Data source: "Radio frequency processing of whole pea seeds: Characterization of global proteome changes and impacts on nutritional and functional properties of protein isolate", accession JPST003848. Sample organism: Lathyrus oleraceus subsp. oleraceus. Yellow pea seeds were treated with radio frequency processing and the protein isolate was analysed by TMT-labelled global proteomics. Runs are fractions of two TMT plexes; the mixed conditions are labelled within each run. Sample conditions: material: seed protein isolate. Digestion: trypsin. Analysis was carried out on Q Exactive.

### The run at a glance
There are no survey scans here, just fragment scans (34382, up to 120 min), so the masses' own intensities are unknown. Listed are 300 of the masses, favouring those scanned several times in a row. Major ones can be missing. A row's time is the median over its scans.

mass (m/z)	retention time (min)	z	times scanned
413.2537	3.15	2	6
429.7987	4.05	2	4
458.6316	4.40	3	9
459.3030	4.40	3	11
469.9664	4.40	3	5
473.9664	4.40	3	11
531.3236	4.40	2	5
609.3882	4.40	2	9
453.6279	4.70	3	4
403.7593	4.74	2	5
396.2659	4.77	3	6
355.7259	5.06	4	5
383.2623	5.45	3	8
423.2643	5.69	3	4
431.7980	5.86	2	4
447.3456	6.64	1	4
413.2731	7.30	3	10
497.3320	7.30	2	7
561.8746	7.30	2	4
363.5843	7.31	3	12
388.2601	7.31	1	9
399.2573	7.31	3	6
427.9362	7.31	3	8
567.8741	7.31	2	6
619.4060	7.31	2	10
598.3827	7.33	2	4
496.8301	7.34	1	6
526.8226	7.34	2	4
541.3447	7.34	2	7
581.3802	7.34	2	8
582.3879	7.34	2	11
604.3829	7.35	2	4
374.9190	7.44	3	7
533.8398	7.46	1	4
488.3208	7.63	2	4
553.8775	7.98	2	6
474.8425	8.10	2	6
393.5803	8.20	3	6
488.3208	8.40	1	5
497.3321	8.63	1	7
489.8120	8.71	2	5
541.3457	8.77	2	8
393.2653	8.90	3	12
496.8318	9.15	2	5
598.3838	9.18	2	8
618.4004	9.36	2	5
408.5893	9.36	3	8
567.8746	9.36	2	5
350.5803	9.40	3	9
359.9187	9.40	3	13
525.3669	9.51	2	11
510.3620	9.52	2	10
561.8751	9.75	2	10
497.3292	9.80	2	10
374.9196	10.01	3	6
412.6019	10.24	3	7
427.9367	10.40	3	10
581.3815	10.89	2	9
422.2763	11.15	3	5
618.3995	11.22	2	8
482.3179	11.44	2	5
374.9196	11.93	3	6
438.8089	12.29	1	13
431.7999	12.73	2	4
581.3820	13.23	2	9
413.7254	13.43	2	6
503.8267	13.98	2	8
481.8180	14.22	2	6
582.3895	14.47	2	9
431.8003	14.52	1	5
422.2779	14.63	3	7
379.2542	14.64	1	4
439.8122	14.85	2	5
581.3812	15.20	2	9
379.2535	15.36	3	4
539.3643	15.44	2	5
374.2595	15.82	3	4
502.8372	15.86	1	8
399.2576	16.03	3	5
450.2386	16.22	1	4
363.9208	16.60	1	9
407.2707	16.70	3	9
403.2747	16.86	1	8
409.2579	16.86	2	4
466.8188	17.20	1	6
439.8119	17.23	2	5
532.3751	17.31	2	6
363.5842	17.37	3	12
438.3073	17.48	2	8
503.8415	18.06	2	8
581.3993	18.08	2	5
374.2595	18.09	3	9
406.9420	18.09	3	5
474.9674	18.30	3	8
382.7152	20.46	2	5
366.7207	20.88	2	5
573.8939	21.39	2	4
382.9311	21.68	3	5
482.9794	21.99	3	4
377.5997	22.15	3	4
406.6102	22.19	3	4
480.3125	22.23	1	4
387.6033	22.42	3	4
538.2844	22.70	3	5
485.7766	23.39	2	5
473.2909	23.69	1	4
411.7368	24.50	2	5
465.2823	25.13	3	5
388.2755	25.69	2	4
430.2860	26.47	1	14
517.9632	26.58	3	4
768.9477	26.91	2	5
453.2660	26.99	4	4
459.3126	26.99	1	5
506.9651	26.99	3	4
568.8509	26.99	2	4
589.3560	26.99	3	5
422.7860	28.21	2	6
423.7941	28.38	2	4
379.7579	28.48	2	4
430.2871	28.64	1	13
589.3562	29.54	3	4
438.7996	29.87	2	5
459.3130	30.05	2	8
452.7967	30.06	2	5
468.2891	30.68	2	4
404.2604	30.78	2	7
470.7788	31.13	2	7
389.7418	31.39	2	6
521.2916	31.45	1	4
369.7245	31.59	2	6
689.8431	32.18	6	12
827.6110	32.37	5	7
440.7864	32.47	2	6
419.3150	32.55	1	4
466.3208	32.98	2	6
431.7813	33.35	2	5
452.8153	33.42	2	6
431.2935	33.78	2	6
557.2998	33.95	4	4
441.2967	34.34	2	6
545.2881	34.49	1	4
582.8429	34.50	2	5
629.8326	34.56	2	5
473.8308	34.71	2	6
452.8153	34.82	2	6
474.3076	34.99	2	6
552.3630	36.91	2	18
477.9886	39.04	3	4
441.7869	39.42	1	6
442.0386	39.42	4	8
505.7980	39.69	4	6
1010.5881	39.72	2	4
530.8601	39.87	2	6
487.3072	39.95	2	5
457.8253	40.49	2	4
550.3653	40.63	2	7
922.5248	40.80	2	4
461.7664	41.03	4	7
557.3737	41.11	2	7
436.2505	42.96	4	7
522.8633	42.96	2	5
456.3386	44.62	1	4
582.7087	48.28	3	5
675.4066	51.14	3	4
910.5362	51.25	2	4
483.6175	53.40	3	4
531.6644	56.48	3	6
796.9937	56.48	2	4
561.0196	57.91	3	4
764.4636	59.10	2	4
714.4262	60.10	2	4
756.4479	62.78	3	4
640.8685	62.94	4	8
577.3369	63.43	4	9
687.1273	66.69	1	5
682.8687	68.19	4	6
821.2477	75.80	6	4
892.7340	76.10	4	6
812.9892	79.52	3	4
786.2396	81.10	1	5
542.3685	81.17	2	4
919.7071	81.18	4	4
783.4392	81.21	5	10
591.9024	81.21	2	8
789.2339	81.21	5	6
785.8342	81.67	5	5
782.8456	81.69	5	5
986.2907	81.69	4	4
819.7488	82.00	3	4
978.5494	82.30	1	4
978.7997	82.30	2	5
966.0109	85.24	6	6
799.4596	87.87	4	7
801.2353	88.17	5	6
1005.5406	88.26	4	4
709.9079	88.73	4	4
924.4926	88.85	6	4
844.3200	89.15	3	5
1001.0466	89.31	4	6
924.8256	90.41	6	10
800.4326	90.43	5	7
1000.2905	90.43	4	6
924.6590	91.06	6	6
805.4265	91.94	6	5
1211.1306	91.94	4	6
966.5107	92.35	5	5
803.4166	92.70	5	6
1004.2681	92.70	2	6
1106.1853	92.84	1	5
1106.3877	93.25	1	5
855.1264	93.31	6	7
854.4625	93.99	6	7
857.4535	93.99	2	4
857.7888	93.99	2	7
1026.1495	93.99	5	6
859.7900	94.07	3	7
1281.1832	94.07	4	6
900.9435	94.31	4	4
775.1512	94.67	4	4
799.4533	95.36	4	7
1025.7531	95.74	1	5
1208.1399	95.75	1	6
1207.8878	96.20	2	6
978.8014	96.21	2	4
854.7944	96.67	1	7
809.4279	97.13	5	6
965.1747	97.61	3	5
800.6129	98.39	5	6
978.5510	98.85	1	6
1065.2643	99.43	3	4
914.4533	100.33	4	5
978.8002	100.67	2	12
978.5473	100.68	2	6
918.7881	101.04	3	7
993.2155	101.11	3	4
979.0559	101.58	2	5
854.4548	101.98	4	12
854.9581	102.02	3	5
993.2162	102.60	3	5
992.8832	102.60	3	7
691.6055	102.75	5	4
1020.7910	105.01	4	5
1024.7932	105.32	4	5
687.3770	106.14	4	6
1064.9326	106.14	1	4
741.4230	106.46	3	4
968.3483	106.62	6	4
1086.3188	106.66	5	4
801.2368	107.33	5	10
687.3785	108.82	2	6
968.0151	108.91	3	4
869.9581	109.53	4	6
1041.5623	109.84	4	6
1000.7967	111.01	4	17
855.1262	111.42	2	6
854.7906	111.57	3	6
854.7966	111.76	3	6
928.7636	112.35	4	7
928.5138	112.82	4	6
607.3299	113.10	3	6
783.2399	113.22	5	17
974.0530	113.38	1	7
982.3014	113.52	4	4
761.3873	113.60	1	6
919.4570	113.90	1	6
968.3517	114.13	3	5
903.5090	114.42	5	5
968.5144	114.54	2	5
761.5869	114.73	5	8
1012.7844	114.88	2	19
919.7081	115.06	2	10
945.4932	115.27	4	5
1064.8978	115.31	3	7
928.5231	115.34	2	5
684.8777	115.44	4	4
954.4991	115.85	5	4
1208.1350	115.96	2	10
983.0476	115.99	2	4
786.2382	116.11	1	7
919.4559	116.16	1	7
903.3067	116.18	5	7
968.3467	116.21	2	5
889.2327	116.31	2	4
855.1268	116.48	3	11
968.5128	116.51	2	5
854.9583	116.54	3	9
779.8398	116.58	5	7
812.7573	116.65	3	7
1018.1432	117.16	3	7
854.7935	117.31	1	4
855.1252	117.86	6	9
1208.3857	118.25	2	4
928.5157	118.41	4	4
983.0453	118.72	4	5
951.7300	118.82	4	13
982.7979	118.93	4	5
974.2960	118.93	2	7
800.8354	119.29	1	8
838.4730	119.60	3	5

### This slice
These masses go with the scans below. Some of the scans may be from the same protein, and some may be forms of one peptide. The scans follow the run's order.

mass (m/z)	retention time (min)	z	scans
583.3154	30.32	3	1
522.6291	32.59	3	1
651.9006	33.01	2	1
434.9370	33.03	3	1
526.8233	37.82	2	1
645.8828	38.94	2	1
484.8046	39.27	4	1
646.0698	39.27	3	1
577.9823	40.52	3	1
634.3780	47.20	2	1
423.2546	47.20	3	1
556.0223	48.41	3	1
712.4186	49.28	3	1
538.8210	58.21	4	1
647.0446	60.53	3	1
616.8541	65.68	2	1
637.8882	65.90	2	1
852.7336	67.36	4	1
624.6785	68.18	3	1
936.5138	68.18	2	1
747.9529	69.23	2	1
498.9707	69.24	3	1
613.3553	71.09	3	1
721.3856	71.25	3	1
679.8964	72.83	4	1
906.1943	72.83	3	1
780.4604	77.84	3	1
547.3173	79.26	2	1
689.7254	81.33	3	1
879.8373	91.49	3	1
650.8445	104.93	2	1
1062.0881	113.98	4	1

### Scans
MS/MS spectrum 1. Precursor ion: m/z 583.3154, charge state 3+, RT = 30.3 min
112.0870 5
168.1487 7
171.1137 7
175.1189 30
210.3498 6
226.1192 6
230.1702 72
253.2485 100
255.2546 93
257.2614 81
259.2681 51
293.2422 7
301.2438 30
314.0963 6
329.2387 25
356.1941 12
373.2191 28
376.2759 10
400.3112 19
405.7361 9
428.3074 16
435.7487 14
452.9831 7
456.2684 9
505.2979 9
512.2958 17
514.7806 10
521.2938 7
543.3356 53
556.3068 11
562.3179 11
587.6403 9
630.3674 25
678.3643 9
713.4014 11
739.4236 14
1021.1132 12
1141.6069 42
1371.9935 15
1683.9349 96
Peak identities:
112.09  imm R-NH3
175.12  y1
230.17  intact tag
301.24  a1
329.24  b1
356.19  y3-NH3
373.22  y3
400.31  a2
428.31  b2
435.75  y7 2+
512.30  y4-NH3
543.34  b3
630.37  b4
713.40  b5-CH4SO
739.42  y6-NH3
1141.61  y10-CH4SO
Interpretation: (tmt)-VVDSM(ox)TNNLRPTR (confident, 99%)

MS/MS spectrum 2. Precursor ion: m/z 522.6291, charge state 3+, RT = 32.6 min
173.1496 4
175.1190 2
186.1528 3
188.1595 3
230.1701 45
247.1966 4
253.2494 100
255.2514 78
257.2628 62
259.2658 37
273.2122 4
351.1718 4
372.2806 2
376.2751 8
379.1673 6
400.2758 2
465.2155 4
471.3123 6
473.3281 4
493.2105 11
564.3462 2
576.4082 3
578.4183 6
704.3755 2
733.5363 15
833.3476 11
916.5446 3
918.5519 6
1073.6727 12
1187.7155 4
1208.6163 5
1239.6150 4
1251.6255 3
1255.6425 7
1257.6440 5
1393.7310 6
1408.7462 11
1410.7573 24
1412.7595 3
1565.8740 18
Peak identities:
230.17  intact tag
351.17  a1
376.28  y1
379.17  b1
465.22  a2
493.21  b2
733.54  y2
833.35  b5
1073.67  y5
1187.72  y6
1565.87  precursor
Interpretation: [+229.1629]-C[+45.9877]NPQDK[+229.1629]K[+229.1629] (probable, 90%)

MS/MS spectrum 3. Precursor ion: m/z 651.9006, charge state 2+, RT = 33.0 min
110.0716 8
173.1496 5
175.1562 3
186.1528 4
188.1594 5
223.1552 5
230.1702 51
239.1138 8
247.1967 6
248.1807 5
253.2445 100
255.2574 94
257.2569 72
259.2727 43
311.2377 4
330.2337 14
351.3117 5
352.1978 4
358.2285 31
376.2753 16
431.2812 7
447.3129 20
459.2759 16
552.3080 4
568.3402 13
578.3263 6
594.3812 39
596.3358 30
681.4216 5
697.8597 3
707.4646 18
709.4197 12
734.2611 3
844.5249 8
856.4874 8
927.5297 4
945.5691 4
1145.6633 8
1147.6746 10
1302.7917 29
Peak identities:
110.07  imm H
230.17  intact tag
330.23  a1
352.20  internal THI
358.23  b1
376.28  y1
431.28  a2
447.31  y2
459.28  b2
568.34  a3
578.33  b3-H2O
594.38  y3
596.34  b3
681.42  a4
707.46  y4
709.42  b4
844.52  y5
856.49  b5
927.53  b6
945.57  y6
1302.79  precursor
Interpretation: (tmt)-QTHIFAK(tmt) (confident, 99%)

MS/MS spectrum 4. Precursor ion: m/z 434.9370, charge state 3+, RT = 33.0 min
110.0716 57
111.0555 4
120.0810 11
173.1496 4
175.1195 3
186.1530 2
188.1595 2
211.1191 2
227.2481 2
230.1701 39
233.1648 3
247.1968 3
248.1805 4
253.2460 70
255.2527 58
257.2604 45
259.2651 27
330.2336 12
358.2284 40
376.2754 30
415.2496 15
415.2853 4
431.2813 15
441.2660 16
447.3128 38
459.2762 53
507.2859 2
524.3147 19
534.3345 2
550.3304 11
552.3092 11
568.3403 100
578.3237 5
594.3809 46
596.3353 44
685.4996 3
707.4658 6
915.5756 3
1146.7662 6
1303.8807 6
Same neutral mass as scan 3, in a different charge state and at about the same time. The peaks in common include that scan's b1, b2, b3, y1, y2, y3 and y4.
Peak identities:
110.07  imm H
120.08  imm F
230.17  intact tag
330.23  a1
358.23  b1
376.28  y1
431.28  a2
441.27  b2-H2O
447.31  y2
459.28  b2
568.34  a3
578.32  b3-H2O
594.38  y3
596.34  b3
707.47  y4
Interpretation: (tmt)-QTHIFAK(tmt) (confident, 99%)

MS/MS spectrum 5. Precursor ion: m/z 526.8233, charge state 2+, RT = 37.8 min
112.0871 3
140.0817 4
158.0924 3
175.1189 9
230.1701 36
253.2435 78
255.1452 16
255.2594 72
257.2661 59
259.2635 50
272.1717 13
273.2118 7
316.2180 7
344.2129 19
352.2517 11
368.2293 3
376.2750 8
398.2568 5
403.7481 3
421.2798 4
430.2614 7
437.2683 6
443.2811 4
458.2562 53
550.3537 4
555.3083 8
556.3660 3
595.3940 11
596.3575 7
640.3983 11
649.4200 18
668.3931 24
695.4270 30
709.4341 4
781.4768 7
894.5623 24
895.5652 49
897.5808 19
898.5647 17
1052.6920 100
Peak identities:
112.09  imm R-NH3
158.09  y1-NH3
175.12  y1
230.17  intact tag
255.15  y2-NH3
272.17  y2
316.22  a1
344.21  b1
368.23  y3-NH3
421.28  internal PLLP
430.26  a2
458.26  b2
555.31  b3
595.39  y5
640.40  a4
668.39  b4
709.43  y6
781.48  b5
Interpretation: (tmt)-NNPLLPR (confident, 99%)

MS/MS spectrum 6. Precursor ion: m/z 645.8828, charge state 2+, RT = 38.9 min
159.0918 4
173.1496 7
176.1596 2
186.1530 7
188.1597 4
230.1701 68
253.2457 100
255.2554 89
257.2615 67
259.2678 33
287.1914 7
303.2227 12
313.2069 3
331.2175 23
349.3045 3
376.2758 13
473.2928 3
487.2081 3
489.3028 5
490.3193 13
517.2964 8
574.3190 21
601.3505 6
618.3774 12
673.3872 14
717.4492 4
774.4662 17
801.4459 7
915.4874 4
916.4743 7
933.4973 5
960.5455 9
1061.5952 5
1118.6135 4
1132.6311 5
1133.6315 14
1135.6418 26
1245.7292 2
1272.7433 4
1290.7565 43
Peak identities:
159.09  imm W
230.17  intact tag
303.22  a1
331.22  b1
376.28  y1
473.29  y2-NH3
489.30  a2
490.32  y2
517.30  b2
574.32  b3
601.35  y3-NH3
618.38  y3
673.39  b4
717.45  y4
774.47  y5
801.45  b5
915.49  b6
960.55  y6
1290.76  precursor
Interpretation: (tmt)-TWGVQNK(tmt) (confident, 99%)

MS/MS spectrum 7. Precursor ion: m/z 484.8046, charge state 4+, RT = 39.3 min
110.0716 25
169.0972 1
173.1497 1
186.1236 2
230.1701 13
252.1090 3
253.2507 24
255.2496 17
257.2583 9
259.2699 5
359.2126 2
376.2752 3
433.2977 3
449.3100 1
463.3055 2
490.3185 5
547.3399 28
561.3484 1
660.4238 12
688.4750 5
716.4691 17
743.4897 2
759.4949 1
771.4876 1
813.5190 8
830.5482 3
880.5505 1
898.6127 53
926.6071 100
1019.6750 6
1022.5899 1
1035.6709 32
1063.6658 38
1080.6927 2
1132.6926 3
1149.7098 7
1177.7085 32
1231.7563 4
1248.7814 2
Peak identities:
110.07  imm H
230.17  intact tag
252.11  internal HN
359.21  b1
376.28  y1
433.30  y2
490.32  y3
547.34  y4
660.42  y5
688.48  a2
716.47  b2
759.49  y6
813.52  b3
898.61  a4
926.61  b4
1035.67  a5
1063.67  b5
1149.71  a6
1177.71  b6
Interpretation: (tmt)-EK(tmt)PLHNVLGGGK(tmt) (confident, 99%)

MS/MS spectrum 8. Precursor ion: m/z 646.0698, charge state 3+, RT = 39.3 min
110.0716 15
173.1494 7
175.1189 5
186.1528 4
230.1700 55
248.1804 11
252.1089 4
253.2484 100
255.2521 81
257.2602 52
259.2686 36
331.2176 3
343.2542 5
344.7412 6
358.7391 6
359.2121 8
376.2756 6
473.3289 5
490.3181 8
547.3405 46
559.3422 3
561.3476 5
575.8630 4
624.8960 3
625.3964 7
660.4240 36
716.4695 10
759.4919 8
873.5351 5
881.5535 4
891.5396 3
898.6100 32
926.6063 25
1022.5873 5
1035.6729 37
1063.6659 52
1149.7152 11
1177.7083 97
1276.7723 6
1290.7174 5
Same neutral mass as scan 7, at another charge and at about the same time. Shared peaks include scan 7's b4, b5, b6, y1, y3, y4, y5 and y6.
Peak identities:
110.07  imm H
230.17  intact tag
252.11  internal HN
331.22  a1
358.74  b2 2+
359.21  b1
376.28  y1
490.32  y3
547.34  y4
660.42  y5
716.47  b2
759.49  y6
873.54  y7
898.61  a4
926.61  b4
1035.67  a5
1063.67  b5
1149.72  a6
1177.71  b6
1276.77  b7
Interpretation: (tmt)-EK(tmt)PLHNVLGGGK(tmt) (confident, 99%)

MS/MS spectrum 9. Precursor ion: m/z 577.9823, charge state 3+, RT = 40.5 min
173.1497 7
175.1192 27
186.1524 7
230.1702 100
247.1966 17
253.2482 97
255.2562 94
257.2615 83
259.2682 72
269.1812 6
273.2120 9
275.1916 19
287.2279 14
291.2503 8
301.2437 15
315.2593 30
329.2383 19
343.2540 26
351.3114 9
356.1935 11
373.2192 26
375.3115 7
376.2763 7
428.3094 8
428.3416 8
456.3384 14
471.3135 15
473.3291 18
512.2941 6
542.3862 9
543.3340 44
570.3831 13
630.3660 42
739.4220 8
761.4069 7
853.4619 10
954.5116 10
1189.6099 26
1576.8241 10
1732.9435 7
Compared with scan 1, this peptide measures about 16.00 Da lighter. Recurring here: scan 1's b1, b2, b3, b4, y1 and y3.
Peak identities:
175.12  y1
230.17  intact tag
301.24  a1
329.24  b1
356.19  y3-NH3
373.22  y3
428.31  b2
512.29  y4-NH3
543.33  b3
630.37  b4
739.42  y6-NH3
761.41  b5
853.46  y7-NH3
954.51  y8-NH3
1189.61  y10
Interpretation: (tmt)-VVDSMTNNLRPTR (confident, 99%)

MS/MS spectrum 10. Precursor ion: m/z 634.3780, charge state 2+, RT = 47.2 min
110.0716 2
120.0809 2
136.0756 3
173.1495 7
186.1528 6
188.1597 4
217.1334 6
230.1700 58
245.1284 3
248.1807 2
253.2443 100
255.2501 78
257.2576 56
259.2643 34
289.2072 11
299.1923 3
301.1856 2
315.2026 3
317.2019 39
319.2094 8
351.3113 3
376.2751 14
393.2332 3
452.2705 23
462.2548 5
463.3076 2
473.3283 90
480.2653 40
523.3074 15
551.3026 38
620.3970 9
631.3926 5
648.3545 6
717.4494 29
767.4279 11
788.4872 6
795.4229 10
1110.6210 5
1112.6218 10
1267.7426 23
Peak identities:
120.08  imm F
136.08  imm Y
217.13  internal PF-CO
230.17  intact tag
245.13  internal PF
289.21  a1
317.20  b1
376.28  y1
452.27  a2
462.25  b2-H2O
473.33  y2
480.27  b2
523.31  a3
551.30  b3
620.40  y3
648.35  b4
717.45  y4
767.43  a5
788.49  y5
795.42  b5
1267.74  precursor
Interpretation: (tmt)-SYAPFPK(tmt) (confident, 99%)

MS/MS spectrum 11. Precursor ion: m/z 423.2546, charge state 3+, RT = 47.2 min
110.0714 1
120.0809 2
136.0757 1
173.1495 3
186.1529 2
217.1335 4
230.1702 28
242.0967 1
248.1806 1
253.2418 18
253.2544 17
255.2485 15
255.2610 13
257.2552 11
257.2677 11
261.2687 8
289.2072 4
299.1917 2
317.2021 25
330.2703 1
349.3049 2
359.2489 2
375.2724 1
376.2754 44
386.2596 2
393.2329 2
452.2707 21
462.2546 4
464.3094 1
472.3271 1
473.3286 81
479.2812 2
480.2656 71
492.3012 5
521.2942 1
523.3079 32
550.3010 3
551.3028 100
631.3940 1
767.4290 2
The same neutral mass as scan 10, at another charge and at about the same time. Shared peaks include scan 10's b1, b2, b3, y1 and y2.
Peak identities:
120.08  imm F
136.08  imm Y
230.17  intact tag
289.21  a1
317.20  b1
359.25  y1-NH3
376.28  y1
452.27  a2
462.25  b2-H2O
473.33  y2
480.27  b2
523.31  a3
551.30  b3
Interpretation: (tmt)-SYAPFPK(tmt) (probable, 95%)

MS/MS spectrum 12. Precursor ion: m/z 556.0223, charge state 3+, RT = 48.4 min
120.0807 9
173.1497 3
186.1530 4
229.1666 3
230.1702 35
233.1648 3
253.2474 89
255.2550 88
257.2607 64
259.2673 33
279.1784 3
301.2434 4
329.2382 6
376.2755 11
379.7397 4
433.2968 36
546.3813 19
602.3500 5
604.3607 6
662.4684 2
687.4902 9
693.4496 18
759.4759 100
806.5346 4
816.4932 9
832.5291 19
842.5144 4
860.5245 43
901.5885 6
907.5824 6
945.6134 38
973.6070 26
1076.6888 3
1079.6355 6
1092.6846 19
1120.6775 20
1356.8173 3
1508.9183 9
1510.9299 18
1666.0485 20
Peak identities:
120.08  imm F
230.17  intact tag
376.28  y1
433.30  y2
546.38  y3
693.45  y4
759.48  b3
806.53  y5
832.53  a4
842.51  b4-H2O
860.52  b4
907.58  y6
945.61  a5
973.61  b5
1079.64  y8
1092.68  a6
1120.68  b6
1666.05  precursor
Interpretation: (tmt)-K(tmt)GDTIFIGK(tmt) (confident, 99%)

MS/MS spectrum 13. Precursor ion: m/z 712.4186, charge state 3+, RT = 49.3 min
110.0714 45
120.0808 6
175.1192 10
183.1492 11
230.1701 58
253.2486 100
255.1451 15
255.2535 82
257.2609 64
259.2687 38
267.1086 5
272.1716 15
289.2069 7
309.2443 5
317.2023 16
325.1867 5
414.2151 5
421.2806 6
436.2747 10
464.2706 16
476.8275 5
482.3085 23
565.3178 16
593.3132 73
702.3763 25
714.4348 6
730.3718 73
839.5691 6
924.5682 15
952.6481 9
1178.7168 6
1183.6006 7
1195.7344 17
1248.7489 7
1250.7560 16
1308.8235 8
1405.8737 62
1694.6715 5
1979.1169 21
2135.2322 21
Peak identities:
110.07  imm H
120.08  imm F
175.12  y1
230.17  intact tag
255.15  y2-NH3
267.11  internal EH
272.17  y2
289.21  a1
317.20  b1
325.19  internal PLN
414.22  b5 2+
436.27  a2
464.27  b2
476.83  y6 2+
482.31  y4
565.32  a3
593.31  b3
702.38  a4
714.43  internal NELK(tmt)
730.37  b4
839.57  y5
924.57  internal PLNELK(tmt)
952.65  y6
1178.72  y8-NH3
1183.60  b8
1195.73  y8
1308.82  y9
1405.87  y10
2135.23  precursor
Interpretation: (tmt)-SFEHPLNELK(tmt)PIPR (confident, 99%)

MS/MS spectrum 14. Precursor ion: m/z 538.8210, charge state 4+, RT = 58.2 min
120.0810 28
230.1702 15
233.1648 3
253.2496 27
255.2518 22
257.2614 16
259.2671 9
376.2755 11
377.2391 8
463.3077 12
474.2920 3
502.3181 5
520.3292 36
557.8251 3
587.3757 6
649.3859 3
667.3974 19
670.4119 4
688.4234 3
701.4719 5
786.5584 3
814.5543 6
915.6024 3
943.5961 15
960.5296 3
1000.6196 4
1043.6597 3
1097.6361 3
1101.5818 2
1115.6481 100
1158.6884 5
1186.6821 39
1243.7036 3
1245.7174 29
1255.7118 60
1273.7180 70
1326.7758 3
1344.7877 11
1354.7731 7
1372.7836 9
Peak identities:
120.08  imm F
230.17  intact tag
376.28  y1
463.31  y2
502.32  y3-H2O
520.33  y3
649.39  y4-H2O
667.40  y4
701.47  b2
786.56  a3
814.55  b3
915.60  a4
943.60  b4
1000.62  b5
1097.64  b6-H2O
1115.65  b6
1158.69  a7
1186.68  b7
1245.72  a8
1255.71  b8-H2O
1273.72  b8
1344.79  a9
1354.77  b9-H2O
1372.78  b9
Interpretation: (tmt)-NK(tmt)LEGDASVLFGSK(tmt) (confident, 99%)

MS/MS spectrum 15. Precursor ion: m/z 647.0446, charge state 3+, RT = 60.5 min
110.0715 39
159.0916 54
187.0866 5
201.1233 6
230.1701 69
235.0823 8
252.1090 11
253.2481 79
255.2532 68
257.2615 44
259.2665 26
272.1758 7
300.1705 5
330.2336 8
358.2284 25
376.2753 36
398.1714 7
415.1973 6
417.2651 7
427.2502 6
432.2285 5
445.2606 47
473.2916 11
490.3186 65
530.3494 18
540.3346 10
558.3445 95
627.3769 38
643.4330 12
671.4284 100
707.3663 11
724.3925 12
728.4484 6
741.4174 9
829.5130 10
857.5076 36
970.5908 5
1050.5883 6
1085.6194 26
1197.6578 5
Peak identities:
110.07  imm H
159.09  imm W
201.12  internal SL
230.17  intact tag
252.11  internal NH
272.18  internal IW-CO
300.17  internal IW
330.23  a1
358.23  b1
376.28  y1
415.20  internal WLD
417.27  a2
427.25  b2-H2O
445.26  b2
473.29  y2-NH3
490.32  y2
530.35  a3
540.33  b3-H2O
558.34  b3
627.38  y3
643.43  a4
671.43  b4
724.39  y4-NH3
741.42  y4
829.51  a5
857.51  b5
970.59  b6
1085.62  b7
Interpretation: (tmt)-QSLIWLDLNHNK(tmt) (confident, 99%)

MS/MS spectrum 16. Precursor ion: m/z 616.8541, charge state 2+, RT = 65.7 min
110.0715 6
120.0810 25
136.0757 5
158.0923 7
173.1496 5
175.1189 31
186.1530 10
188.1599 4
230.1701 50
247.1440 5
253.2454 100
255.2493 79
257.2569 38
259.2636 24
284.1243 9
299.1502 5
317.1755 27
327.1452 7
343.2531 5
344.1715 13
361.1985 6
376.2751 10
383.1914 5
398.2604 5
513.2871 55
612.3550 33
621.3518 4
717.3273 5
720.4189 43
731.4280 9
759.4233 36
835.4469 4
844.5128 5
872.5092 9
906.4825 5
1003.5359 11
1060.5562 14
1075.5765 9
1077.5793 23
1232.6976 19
Peak identities:
120.08  imm F
158.09  y1-NH3
175.12  y1
230.17  intact tag
344.17  y2-NH3
361.20  y2
398.26  b2
513.29  b3
612.36  b4
621.35  y4
720.42  y5
731.43  a5
759.42  b5
835.45  y6
844.51  a6
872.51  b6
906.48  y7
1232.70  precursor
Interpretation: (tmt)-PADVFLWR (confident, 99%)

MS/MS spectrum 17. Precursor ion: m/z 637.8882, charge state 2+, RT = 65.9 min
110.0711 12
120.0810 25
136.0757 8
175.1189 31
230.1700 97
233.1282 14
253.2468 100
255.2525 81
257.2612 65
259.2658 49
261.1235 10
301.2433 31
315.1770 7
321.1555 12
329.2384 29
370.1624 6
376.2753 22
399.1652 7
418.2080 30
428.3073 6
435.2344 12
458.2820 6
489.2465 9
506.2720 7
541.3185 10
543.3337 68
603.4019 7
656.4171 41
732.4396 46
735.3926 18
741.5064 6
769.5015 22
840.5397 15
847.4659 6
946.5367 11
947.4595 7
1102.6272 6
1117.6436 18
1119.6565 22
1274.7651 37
Peak identities:
136.08  imm Y
175.12  y1
230.17  intact tag
301.24  a1
321.16  y2-NH3
329.24  b1
418.21  y3-NH3
428.31  b2
435.23  y3
489.25  y4-NH3
506.27  y4
543.33  b3
656.42  b4
732.44  y6
741.51  a5
769.50  b5
840.54  b6
847.47  y7
946.54  y8
1274.77  precursor
Interpretation: (tmt)-VVDLLAPYR (confident, 99%)

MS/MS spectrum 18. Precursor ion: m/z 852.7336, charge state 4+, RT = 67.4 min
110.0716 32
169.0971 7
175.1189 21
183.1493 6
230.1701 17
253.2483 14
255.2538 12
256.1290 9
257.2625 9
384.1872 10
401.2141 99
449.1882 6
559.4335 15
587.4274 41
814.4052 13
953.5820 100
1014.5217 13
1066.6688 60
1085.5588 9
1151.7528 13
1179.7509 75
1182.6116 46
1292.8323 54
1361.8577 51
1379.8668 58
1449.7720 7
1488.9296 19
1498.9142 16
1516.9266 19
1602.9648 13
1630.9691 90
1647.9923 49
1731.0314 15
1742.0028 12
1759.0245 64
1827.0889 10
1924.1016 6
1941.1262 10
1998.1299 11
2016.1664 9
Peak identities:
110.07  imm H
169.10  internal PA
175.12  y1
230.17  intact tag
256.13  internal PAS
384.19  y3-NH3
401.21  y3
559.43  a1
587.43  b1
814.41  y7
953.58  b5
1014.52  y9
1066.67  b6
1085.56  y10
1151.75  a7
1179.75  b7
1182.61  y11
1292.83  b8
1361.86  b9-H2O
1379.87  b9
1449.77  y14
1488.93  a10
1498.91  b10-H2O
1516.93  b10
1602.96  a11
1630.97  b11
1731.03  a12
1742.00  b12-NH3
1759.02  b12
1941.13  b14-H2O
2016.17  b15
Interpretation: (tmt)-K(tmt)PGPDIILSHNQLSGPIPASLGQIDPER (confident, 99%)

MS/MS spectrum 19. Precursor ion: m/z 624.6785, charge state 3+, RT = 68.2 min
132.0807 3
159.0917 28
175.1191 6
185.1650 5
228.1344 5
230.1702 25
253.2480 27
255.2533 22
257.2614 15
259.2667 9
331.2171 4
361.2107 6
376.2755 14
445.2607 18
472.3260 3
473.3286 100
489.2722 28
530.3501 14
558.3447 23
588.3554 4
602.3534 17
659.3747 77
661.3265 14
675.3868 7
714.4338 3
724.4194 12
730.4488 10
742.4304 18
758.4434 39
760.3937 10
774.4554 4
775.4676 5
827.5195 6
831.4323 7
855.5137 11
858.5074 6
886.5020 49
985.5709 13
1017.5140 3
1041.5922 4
Peak identities:
159.09  imm W
175.12  y1
228.13  internal AVG
230.17  intact tag
331.22  b1
445.26  b2
530.35  a3
558.34  b3
661.33  y6
714.43  a5
724.42  b5-H2O
742.43  b5
760.39  y7
827.52  a6
831.43  y8
855.51  b6
1017.51  y9
1041.59  b7
Interpretation: (tmt)-TNIPSIWAVGDVTNR (confident, 99%)
Apparently also in the isolation window: (tmt)-MQLGVQVLVSDPK(tmt), charge 3, m/z 624.71; its peaks: y1 376.28, y2 473.33, b2 489.27, y3 588.36, b3 602.35, b4 659.37, y4 675.39, b5 758.44, y5 774.46, b6 886.50, b7 985.57

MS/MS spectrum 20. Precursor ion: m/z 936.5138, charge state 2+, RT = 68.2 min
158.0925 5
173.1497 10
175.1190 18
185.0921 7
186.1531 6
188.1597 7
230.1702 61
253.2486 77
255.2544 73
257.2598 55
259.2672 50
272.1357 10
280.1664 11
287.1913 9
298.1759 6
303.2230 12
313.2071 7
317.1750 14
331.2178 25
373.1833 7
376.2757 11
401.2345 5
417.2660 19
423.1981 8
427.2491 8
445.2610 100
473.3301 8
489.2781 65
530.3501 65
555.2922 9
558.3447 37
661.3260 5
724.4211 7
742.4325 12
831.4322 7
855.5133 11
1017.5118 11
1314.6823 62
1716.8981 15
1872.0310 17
Same neutral mass as scan 19, at another charge and at about the same time. Shared peaks include that scan's b2, b3, b5, b6, y1, y6, y8 and y9.
Peak identities:
158.09  y1-NH3
175.12  y1
185.09  internal PS
230.17  intact tag
272.14  y2-NH3
280.17  internal IPS-H2O
298.18  internal IPS
303.22  a1
331.22  b1
373.18  y3-NH3
417.27  a2
427.25  b2-H2O
445.26  b2
489.28  y4
530.35  a3
555.29  internal PSIWA
558.34  b3
661.33  y6
724.42  b5-H2O
742.43  b5
831.43  y8
855.51  b6
1017.51  y9
1314.68  y12
Interpretation: (tmt)-TNIPSIWAVGDVTNR (confident, 99%)

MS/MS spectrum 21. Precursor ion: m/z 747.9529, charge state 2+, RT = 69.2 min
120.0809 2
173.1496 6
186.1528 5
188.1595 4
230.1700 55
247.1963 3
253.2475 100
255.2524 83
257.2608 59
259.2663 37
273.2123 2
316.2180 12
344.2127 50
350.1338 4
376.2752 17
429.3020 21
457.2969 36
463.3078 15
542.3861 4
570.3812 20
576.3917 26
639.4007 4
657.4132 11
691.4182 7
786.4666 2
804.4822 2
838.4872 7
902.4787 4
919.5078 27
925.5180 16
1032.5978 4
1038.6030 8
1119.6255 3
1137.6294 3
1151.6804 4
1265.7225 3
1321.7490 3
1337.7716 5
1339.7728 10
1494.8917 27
Peak identities:
120.08  imm F
230.17  intact tag
316.22  a1
344.21  b1
350.13  internal SFD
376.28  y1
429.30  a2
457.30  b2
463.31  y2
542.39  a3
570.38  b3
576.39  y3
639.40  b4-H2O
657.41  b4
691.42  y4
786.47  b5-H2O
804.48  b5
838.49  y5
902.48  b6-NH3
919.51  b6
925.52  y6
1032.60  b7
1038.60  y7
1119.63  b8
1151.68  y8
1494.89  precursor
Interpretation: (tmt)-NLLSFDLSK(tmt) (confident, 99%)

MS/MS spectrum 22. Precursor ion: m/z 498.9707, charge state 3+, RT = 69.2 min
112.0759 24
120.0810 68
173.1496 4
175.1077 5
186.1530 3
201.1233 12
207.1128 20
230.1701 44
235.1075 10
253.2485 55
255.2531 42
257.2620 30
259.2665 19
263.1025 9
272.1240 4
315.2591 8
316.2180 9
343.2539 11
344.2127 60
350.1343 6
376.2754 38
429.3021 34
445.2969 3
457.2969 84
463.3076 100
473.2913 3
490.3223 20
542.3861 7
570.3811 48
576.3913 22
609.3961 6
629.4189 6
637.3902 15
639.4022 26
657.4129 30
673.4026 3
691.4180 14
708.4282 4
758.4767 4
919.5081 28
The same neutral mass as scan 21, in a different charge state and at about the same time. Shared peaks include scan 21's b2, b3, b4, b6, y1, y2, y3 and y4.
Peak identities:
120.08  imm F
201.12  internal LS
207.11  internal SF-CO
230.17  intact tag
235.11  internal SF
263.10  internal FD
316.22  a1
344.21  b1
350.13  internal SFD
376.28  y1
429.30  a2
445.30  y2-H2O
457.30  b2
463.31  y2
542.39  a3
570.38  b3
576.39  y3
629.42  a4
639.40  b4-H2O
657.41  b4
673.40  y4-H2O
691.42  y4
919.51  b6
Interpretation: (tmt)-NLLSFDLSK(tmt) (confident, 99%)

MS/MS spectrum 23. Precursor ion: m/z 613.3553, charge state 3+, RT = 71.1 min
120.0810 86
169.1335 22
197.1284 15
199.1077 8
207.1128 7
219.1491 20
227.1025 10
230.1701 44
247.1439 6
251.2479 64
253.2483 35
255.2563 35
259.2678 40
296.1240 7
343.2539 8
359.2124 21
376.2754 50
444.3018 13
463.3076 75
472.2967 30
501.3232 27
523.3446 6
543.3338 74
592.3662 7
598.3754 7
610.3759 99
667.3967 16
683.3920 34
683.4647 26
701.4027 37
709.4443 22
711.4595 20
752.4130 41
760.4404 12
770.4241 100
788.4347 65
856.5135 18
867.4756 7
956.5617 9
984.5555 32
Peak identities:
120.08  imm F
230.17  intact tag
343.25  b1
376.28  y1
444.30  b2
501.32  b3
523.34  y2
592.37  y3-H2O
598.38  b4
610.38  y3
667.40  y4
683.46  a5
711.46  b5
Interpretation: (tmt)-LTGPIPESFGSFK(tmt) (confident, 99%)
Apparently also in the isolation window: (tmt)-ELAASSPVFVFSK(tmt), charge 3, m/z 614.03; its peaks: y2 463.31, b2 472.30, b3 543.33, b5 701.40, y4 709.44, b6 788.43, y5 856.51, b8 984.56

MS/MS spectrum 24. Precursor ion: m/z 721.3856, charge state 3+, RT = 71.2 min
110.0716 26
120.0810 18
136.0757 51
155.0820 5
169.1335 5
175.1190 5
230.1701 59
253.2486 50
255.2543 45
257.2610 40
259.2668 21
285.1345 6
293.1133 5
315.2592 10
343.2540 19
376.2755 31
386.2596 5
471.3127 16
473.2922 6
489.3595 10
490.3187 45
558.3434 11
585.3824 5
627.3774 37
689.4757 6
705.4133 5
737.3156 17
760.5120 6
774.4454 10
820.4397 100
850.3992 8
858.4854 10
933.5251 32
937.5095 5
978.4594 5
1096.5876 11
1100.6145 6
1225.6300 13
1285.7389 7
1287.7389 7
Peak identities:
110.07  imm H
120.08  imm F
136.08  imm Y
230.17  intact tag
285.13  internal FH
293.11  internal YE
315.26  a1
343.25  b1
376.28  y1
471.31  b2
473.29  y2-NH3
490.32  y2
558.34  b3
627.38  y3
705.41  b4
774.45  y4
820.44  b5
933.53  b6
937.51  y5
1096.59  b7
1225.63  b8
Interpretation: (tmt)-LQSFDIYEYFHNK(tmt) (confident, 99%)

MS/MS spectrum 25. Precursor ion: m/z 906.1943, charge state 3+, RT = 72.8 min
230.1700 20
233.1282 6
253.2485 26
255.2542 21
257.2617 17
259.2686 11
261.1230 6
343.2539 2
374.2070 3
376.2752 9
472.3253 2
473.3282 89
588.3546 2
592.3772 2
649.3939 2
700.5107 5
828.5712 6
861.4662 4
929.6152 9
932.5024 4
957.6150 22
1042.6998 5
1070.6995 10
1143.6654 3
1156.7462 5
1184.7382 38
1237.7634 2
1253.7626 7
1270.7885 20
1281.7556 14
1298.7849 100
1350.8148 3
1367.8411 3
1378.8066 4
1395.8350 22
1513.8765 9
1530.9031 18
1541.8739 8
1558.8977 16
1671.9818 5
Peak identities:
230.17  intact tag
233.13  internal PY-CO
261.12  internal PY
343.25  b1
374.21  internal PYL
376.28  y1
473.33  y2
588.35  y3
700.51  b2
828.57  b3
861.47  y5
929.62  a4
932.50  y6
957.62  b4
1042.70  a5
1070.70  b5
1156.75  a6
1184.74  b6
1270.79  a7
1281.76  b7-NH3
1298.78  b7
1367.84  a8
1378.81  b8-NH3
1395.84  b8
1530.90  a9
1541.87  b9-NH3
1558.90  b9
1671.98  b10
Interpretation: (tmt)-IK(tmt)QELNNPYLLASWDPK(tmt) (confident, 99%)

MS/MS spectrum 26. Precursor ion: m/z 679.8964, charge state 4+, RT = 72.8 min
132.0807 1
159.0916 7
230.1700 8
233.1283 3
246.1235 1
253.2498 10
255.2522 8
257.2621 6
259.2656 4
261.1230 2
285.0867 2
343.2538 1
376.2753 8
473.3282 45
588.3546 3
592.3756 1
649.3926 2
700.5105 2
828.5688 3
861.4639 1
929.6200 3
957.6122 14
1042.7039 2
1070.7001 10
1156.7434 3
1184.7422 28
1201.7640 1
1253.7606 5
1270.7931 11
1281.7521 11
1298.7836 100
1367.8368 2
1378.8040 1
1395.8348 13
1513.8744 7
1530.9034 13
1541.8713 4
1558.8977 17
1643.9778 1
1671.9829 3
The same neutral mass as scan 25, at another charge and at about the same time. Recurring here: that scan's b7, b8, b9, b10, y1, y2, y3 and y5.
Peak identities:
159.09  imm W
230.17  intact tag
233.13  internal PY-CO
261.12  internal PY
343.25  b1
376.28  y1
473.33  y2
588.35  y3
700.51  b2
828.57  b3
861.46  y5
929.62  a4
957.61  b4
1042.70  a5
1070.70  b5
1156.74  a6
1184.74  b6
1270.79  a7
1281.75  b7-NH3
1298.78  b7
1367.84  a8
1378.80  b8-NH3
1395.83  b8
1530.90  a9
1541.87  b9-NH3
1558.90  b9
1643.98  a10
1671.98  b10
Interpretation: (tmt)-IK(tmt)QELNNPYLLASWDPK(tmt) (confident, 99%)

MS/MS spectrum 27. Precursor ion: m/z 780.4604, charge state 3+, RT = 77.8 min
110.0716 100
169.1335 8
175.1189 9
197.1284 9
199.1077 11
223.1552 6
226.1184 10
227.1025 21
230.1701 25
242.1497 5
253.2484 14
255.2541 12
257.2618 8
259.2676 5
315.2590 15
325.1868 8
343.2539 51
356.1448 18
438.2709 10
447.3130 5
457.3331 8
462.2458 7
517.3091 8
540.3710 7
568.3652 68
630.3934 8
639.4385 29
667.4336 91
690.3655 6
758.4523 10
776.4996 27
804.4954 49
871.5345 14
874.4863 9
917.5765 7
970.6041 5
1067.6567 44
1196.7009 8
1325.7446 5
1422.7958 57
Peak identities:
110.07  imm H
169.13  internal PV-CO
175.12  y1
197.13  internal PV
199.11  internal PE-CO
226.12  internal PQ
227.10  internal PE
230.17  intact tag
242.15  internal LQ
315.26  a1
325.19  internal PQV
343.25  b1
356.14  internal PEE
438.27  internal PVLQ
462.25  internal PQVH
517.31  y5
540.37  a3
568.37  b3
630.39  y6
639.44  a4
667.43  b4
758.45  y7
776.50  a5
804.50  b5
871.53  y8
917.58  b6
970.60  y9
1067.66  y10
1196.70  y11
1325.74  y12
1422.80  y13
Interpretation: (tmt)-IPQVHIPEEPVLQIASAIR (confident, 99%)

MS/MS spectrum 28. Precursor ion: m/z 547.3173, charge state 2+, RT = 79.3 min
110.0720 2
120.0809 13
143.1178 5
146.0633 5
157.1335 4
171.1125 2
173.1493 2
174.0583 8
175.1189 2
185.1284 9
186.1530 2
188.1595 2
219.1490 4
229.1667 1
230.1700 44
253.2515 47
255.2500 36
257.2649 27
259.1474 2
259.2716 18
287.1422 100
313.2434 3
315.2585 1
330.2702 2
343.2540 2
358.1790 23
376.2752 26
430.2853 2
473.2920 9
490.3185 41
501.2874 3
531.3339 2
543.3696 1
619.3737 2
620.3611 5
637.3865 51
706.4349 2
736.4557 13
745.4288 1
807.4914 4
Peak identities:
120.08  imm F
143.12  internal AV-CO
146.06  a1
157.13  internal LA-CO
171.11  internal AV
174.06  b1
185.13  internal LA
230.17  intact tag
259.15  a2
287.14  b2
358.18  b3
376.28  y1
473.29  y2-NH3
490.32  y2
619.37  y3-H2O
620.36  y3-NH3
637.39  y3
736.46  y4
807.49  y5
Interpretation: (ac)-MLAVFNK(tmt) (confident, 99%)

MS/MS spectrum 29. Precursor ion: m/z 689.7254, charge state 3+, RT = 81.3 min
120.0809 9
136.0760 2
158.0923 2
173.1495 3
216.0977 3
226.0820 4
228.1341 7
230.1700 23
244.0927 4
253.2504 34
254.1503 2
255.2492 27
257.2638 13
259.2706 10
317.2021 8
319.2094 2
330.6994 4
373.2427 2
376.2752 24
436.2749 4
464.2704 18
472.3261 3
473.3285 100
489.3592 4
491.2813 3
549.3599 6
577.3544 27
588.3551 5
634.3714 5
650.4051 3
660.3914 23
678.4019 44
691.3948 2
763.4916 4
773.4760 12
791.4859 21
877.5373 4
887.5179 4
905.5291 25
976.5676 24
Peak identities:
120.08  imm F
216.10  internal NE-CO
226.08  internal NE-H2O
228.13  internal LN
230.17  intact tag
244.09  internal NE
317.20  b1
376.28  y1
436.27  a2
464.27  b2
473.33  y2
549.36  a3
577.35  b3
588.36  y3
650.41  a4
660.39  b4-H2O
678.40  b4
763.49  a5
773.48  b5-H2O
791.49  b5
877.54  a6
887.52  b6-H2O
905.53  b6
976.57  b7
Interpretation: (tmt)-SFLTLNALNEFDPK(tmt) (confident, 99%)

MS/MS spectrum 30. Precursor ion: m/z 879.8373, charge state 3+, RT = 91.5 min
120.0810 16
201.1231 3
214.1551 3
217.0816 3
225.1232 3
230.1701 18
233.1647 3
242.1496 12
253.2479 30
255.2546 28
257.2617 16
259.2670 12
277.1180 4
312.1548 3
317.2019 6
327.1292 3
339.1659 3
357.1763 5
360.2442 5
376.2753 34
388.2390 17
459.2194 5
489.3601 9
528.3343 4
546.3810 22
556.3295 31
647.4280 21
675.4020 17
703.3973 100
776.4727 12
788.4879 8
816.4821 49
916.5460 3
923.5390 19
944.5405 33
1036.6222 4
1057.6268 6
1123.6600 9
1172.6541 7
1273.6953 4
Peak identities:
120.08  imm F
201.12  internal LS
214.16  internal IQ-CO
217.08  internal DT
230.17  intact tag
242.15  internal IQ
277.12  internal FE
317.20  b1
357.18  internal QLD
360.24  a2
376.28  y1
388.24  b2
489.36  y2
528.33  a4
546.38  y3
556.33  b4
647.43  y4
675.40  a5
703.40  b5
776.47  y5
788.49  a6
816.48  b6
916.55  a7
923.54  y6
944.54  b7
1036.62  y7
1057.63  b8
1123.66  y8
1172.65  b9
1273.70  b10
Interpretation: (tmt)-SAPAFIQLDTQLSIFETGIK(tmt) (confident, 99%)

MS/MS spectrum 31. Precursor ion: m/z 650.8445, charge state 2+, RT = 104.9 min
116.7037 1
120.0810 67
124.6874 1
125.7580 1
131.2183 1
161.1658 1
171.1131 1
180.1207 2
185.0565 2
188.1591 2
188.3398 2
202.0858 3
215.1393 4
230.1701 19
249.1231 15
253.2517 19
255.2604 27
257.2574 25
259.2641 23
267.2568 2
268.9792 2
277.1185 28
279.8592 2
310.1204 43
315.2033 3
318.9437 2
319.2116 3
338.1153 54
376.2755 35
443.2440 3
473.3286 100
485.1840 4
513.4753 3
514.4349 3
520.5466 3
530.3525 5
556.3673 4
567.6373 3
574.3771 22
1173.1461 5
Peak identities: no ion series assigned
Interpretation: unassigned

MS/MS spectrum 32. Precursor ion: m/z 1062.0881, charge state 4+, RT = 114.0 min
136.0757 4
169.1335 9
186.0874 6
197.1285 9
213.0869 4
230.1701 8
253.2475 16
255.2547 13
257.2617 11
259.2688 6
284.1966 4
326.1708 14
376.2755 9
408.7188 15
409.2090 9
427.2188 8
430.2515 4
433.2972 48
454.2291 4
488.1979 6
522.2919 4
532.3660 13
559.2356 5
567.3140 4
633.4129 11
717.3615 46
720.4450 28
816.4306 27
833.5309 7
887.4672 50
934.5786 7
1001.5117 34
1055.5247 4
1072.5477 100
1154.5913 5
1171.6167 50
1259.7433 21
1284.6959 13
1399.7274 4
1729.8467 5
Peak identities:
136.08  imm Y
169.13  internal PV-CO
186.09  internal AN
197.13  internal PV
230.17  intact tag
284.20  internal AVL
326.17  internal PVE
376.28  y1
427.22  internal PVET
430.25  b2
433.30  y2
532.37  y3
633.41  y4
717.36  b5
720.45  y5
816.43  b6
833.53  y6
887.47  b7
934.58  y7
1001.51  b8
1055.52  b9-NH3
1072.55  b9
1154.59  b10-NH3
1171.62  b10
1259.74  y10
1284.70  b11
1399.73  b12
1729.85  b16
Interpretation: (tmt)-AEATDVANAVLDGSDAILLGAETLIGLYPVETISTVGK(tmt) (probable, 90%)

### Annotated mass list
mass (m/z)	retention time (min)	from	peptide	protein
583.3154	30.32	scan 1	(tmt)-VVDSM(ox)TNNLRPTR	Pyruvate kinase (A0A9D5A6L6)
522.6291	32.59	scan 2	[+229.1629]-C[+45.9877]NPQDK[+229.1629]K[+229.1629]	Leucine-rich repeat-containing N-terminal plant-type domain-containing protein (A0A9D5AYM3)
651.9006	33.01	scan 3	(tmt)-QTHIFAK(tmt)	Pyruvate kinase (A0A9D5A6L6)
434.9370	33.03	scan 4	(tmt)-QTHIFAK(tmt)	Pyruvate kinase (A0A9D5A6L6)
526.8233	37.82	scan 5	(tmt)-NNPLLPR	DUF3700 domain-containing protein (A0A9D5A732)
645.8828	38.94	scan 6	(tmt)-TWGVQNK(tmt)	Pyruvate kinase (A0A9D5A6L6)
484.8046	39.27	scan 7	(tmt)-EK(tmt)PLHNVLGGGK(tmt)	Reticulon-like protein (A0A9D4VHQ6)
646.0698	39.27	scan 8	(tmt)-EK(tmt)PLHNVLGGGK(tmt)	Reticulon-like protein (A0A9D4VHQ6)
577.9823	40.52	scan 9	(tmt)-VVDSMTNNLRPTR	Pyruvate kinase (A0A9D5A6L6)
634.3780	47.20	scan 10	(tmt)-SYAPFPK(tmt)	DUF3700 domain-containing protein (A0A9D5A732)
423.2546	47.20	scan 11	(tmt)-SYAPFPK(tmt)	DUF3700 domain-containing protein (A0A9D5A732)
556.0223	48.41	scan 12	(tmt)-K(tmt)GDTIFIGK(tmt)	Pyruvate kinase (A0A9D5A6L6)
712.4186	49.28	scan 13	(tmt)-SFEHPLNELK(tmt)PIPR	DUF3700 domain-containing protein (A0A9D5A732)
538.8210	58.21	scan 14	(tmt)-NK(tmt)LEGDASVLFGSK(tmt)	Leucine-rich repeat-containing N-terminal plant-type domain-containing protein (A0A9D5AYM3)
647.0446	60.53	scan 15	(tmt)-QSLIWLDLNHNK(tmt)	Leucine-rich repeat-containing N-terminal plant-type domain-containing protein (A0A9D5AYM3)
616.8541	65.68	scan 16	(tmt)-PADVFLWR	Reticulon-like protein (A0A9D4VHQ6)
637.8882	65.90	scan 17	(tmt)-VVDLLAPYR	atpB
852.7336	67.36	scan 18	(tmt)-K(tmt)PGPDIILSHNQLSGPIPASLGQIDPER	Leucine-rich repeat-containing N-terminal plant-type domain-containing protein (A0A9D5AYM3)
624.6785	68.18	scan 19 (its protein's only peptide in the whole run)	(tmt)-TNIPSIWAVGDVTNR	Glutathione reductase, cytosolic (Q43621) (rests on one peptide)
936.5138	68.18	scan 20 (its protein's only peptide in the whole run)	(tmt)-TNIPSIWAVGDVTNR	Glutathione reductase, cytosolic (Q43621) (rests on one peptide)
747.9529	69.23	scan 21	(tmt)-NLLSFDLSK(tmt)	Leucine-rich repeat-containing N-terminal plant-type domain-containing protein (A0A9D5AYM3)
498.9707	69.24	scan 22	(tmt)-NLLSFDLSK(tmt)	Leucine-rich repeat-containing N-terminal plant-type domain-containing protein (A0A9D5AYM3)
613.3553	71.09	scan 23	(tmt)-LTGPIPESFGSFK(tmt)	Leucine-rich repeat-containing N-terminal plant-type domain-containing protein (A0A9D5AYM3)
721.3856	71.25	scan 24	(tmt)-LQSFDIYEYFHNK(tmt)	a variant or close relative of Leucine-rich repeat-containing N-terminal plant-type domain-containing protein (A0A9D5AYM3)
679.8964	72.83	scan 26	(tmt)-IK(tmt)QELNNPYLLASWDPK(tmt)	Leucine-rich repeat-containing N-terminal plant-type domain-containing protein (A0A9D5AYM3)
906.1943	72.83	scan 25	(tmt)-IK(tmt)QELNNPYLLASWDPK(tmt)	Leucine-rich repeat-containing N-terminal plant-type domain-containing protein (A0A9D5AYM3)
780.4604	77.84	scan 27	(tmt)-IPQVHIPEEPVLQIASAIR	Reticulon-like protein (A0A9D4VHQ6)
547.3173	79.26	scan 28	(ac)-MLAVFNK(tmt)	DUF3700 domain-containing protein (A0A9D5A732)
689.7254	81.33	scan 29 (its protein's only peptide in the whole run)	(tmt)-SFLTLNALNEFDPK(tmt)	Eukaryotic translation initiation factor 3 subunit D (A0A9D4XPX7) (rests on one peptide)
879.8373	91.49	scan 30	(tmt)-SAPAFIQLDTQLSIFETGIK(tmt)	atpB
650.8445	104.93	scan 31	unknown	-
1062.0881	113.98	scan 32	(tmt)-AEATDVANAVLDGSDAILLGAETLIGLYPVETISTVGK(tmt)	Pyruvate kinase (A0A9D5A6L6)

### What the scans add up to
- Scans 1, 3, 4, 6, 9, 12 and 32: 5 peptides of Pyruvate kinase (KIW84_064783, A0A9D5A6L6). These scans cover residues 144-152, 214-220, 249-255 and 314-364 of its 526 residues.
- Scans 2, 14, 15, 18, 21, 22, 23, 24, 25 and 26: 8 peptides of Leucine-rich repeat-containing N-terminal plant-type domain-containing protein (KIW84_032388, A0A9D5AYM3) or of its close relatives.
- Scans 5, 10, 11, 13 and 28: 4 peptides of DUF3700 domain-containing protein (KIW84_063299, A0A9D5A732). These scans cover residues 1-7, 61-67, 181-187 and 199-212 of its 250 residues.
- Scans 7, 8, 16 and 27: 3 peptides of Reticulon-like protein (KIW84_070796, A0A9D4VHQ6). These scans cover residues 60-79 and 137-155 of its 258 residues.
- Scans 17 and 30: 2 peptides of ATP synthase subunit beta, chloroplastic (atpB, P05037). These scans cover residues 135-163 of its 491 residues.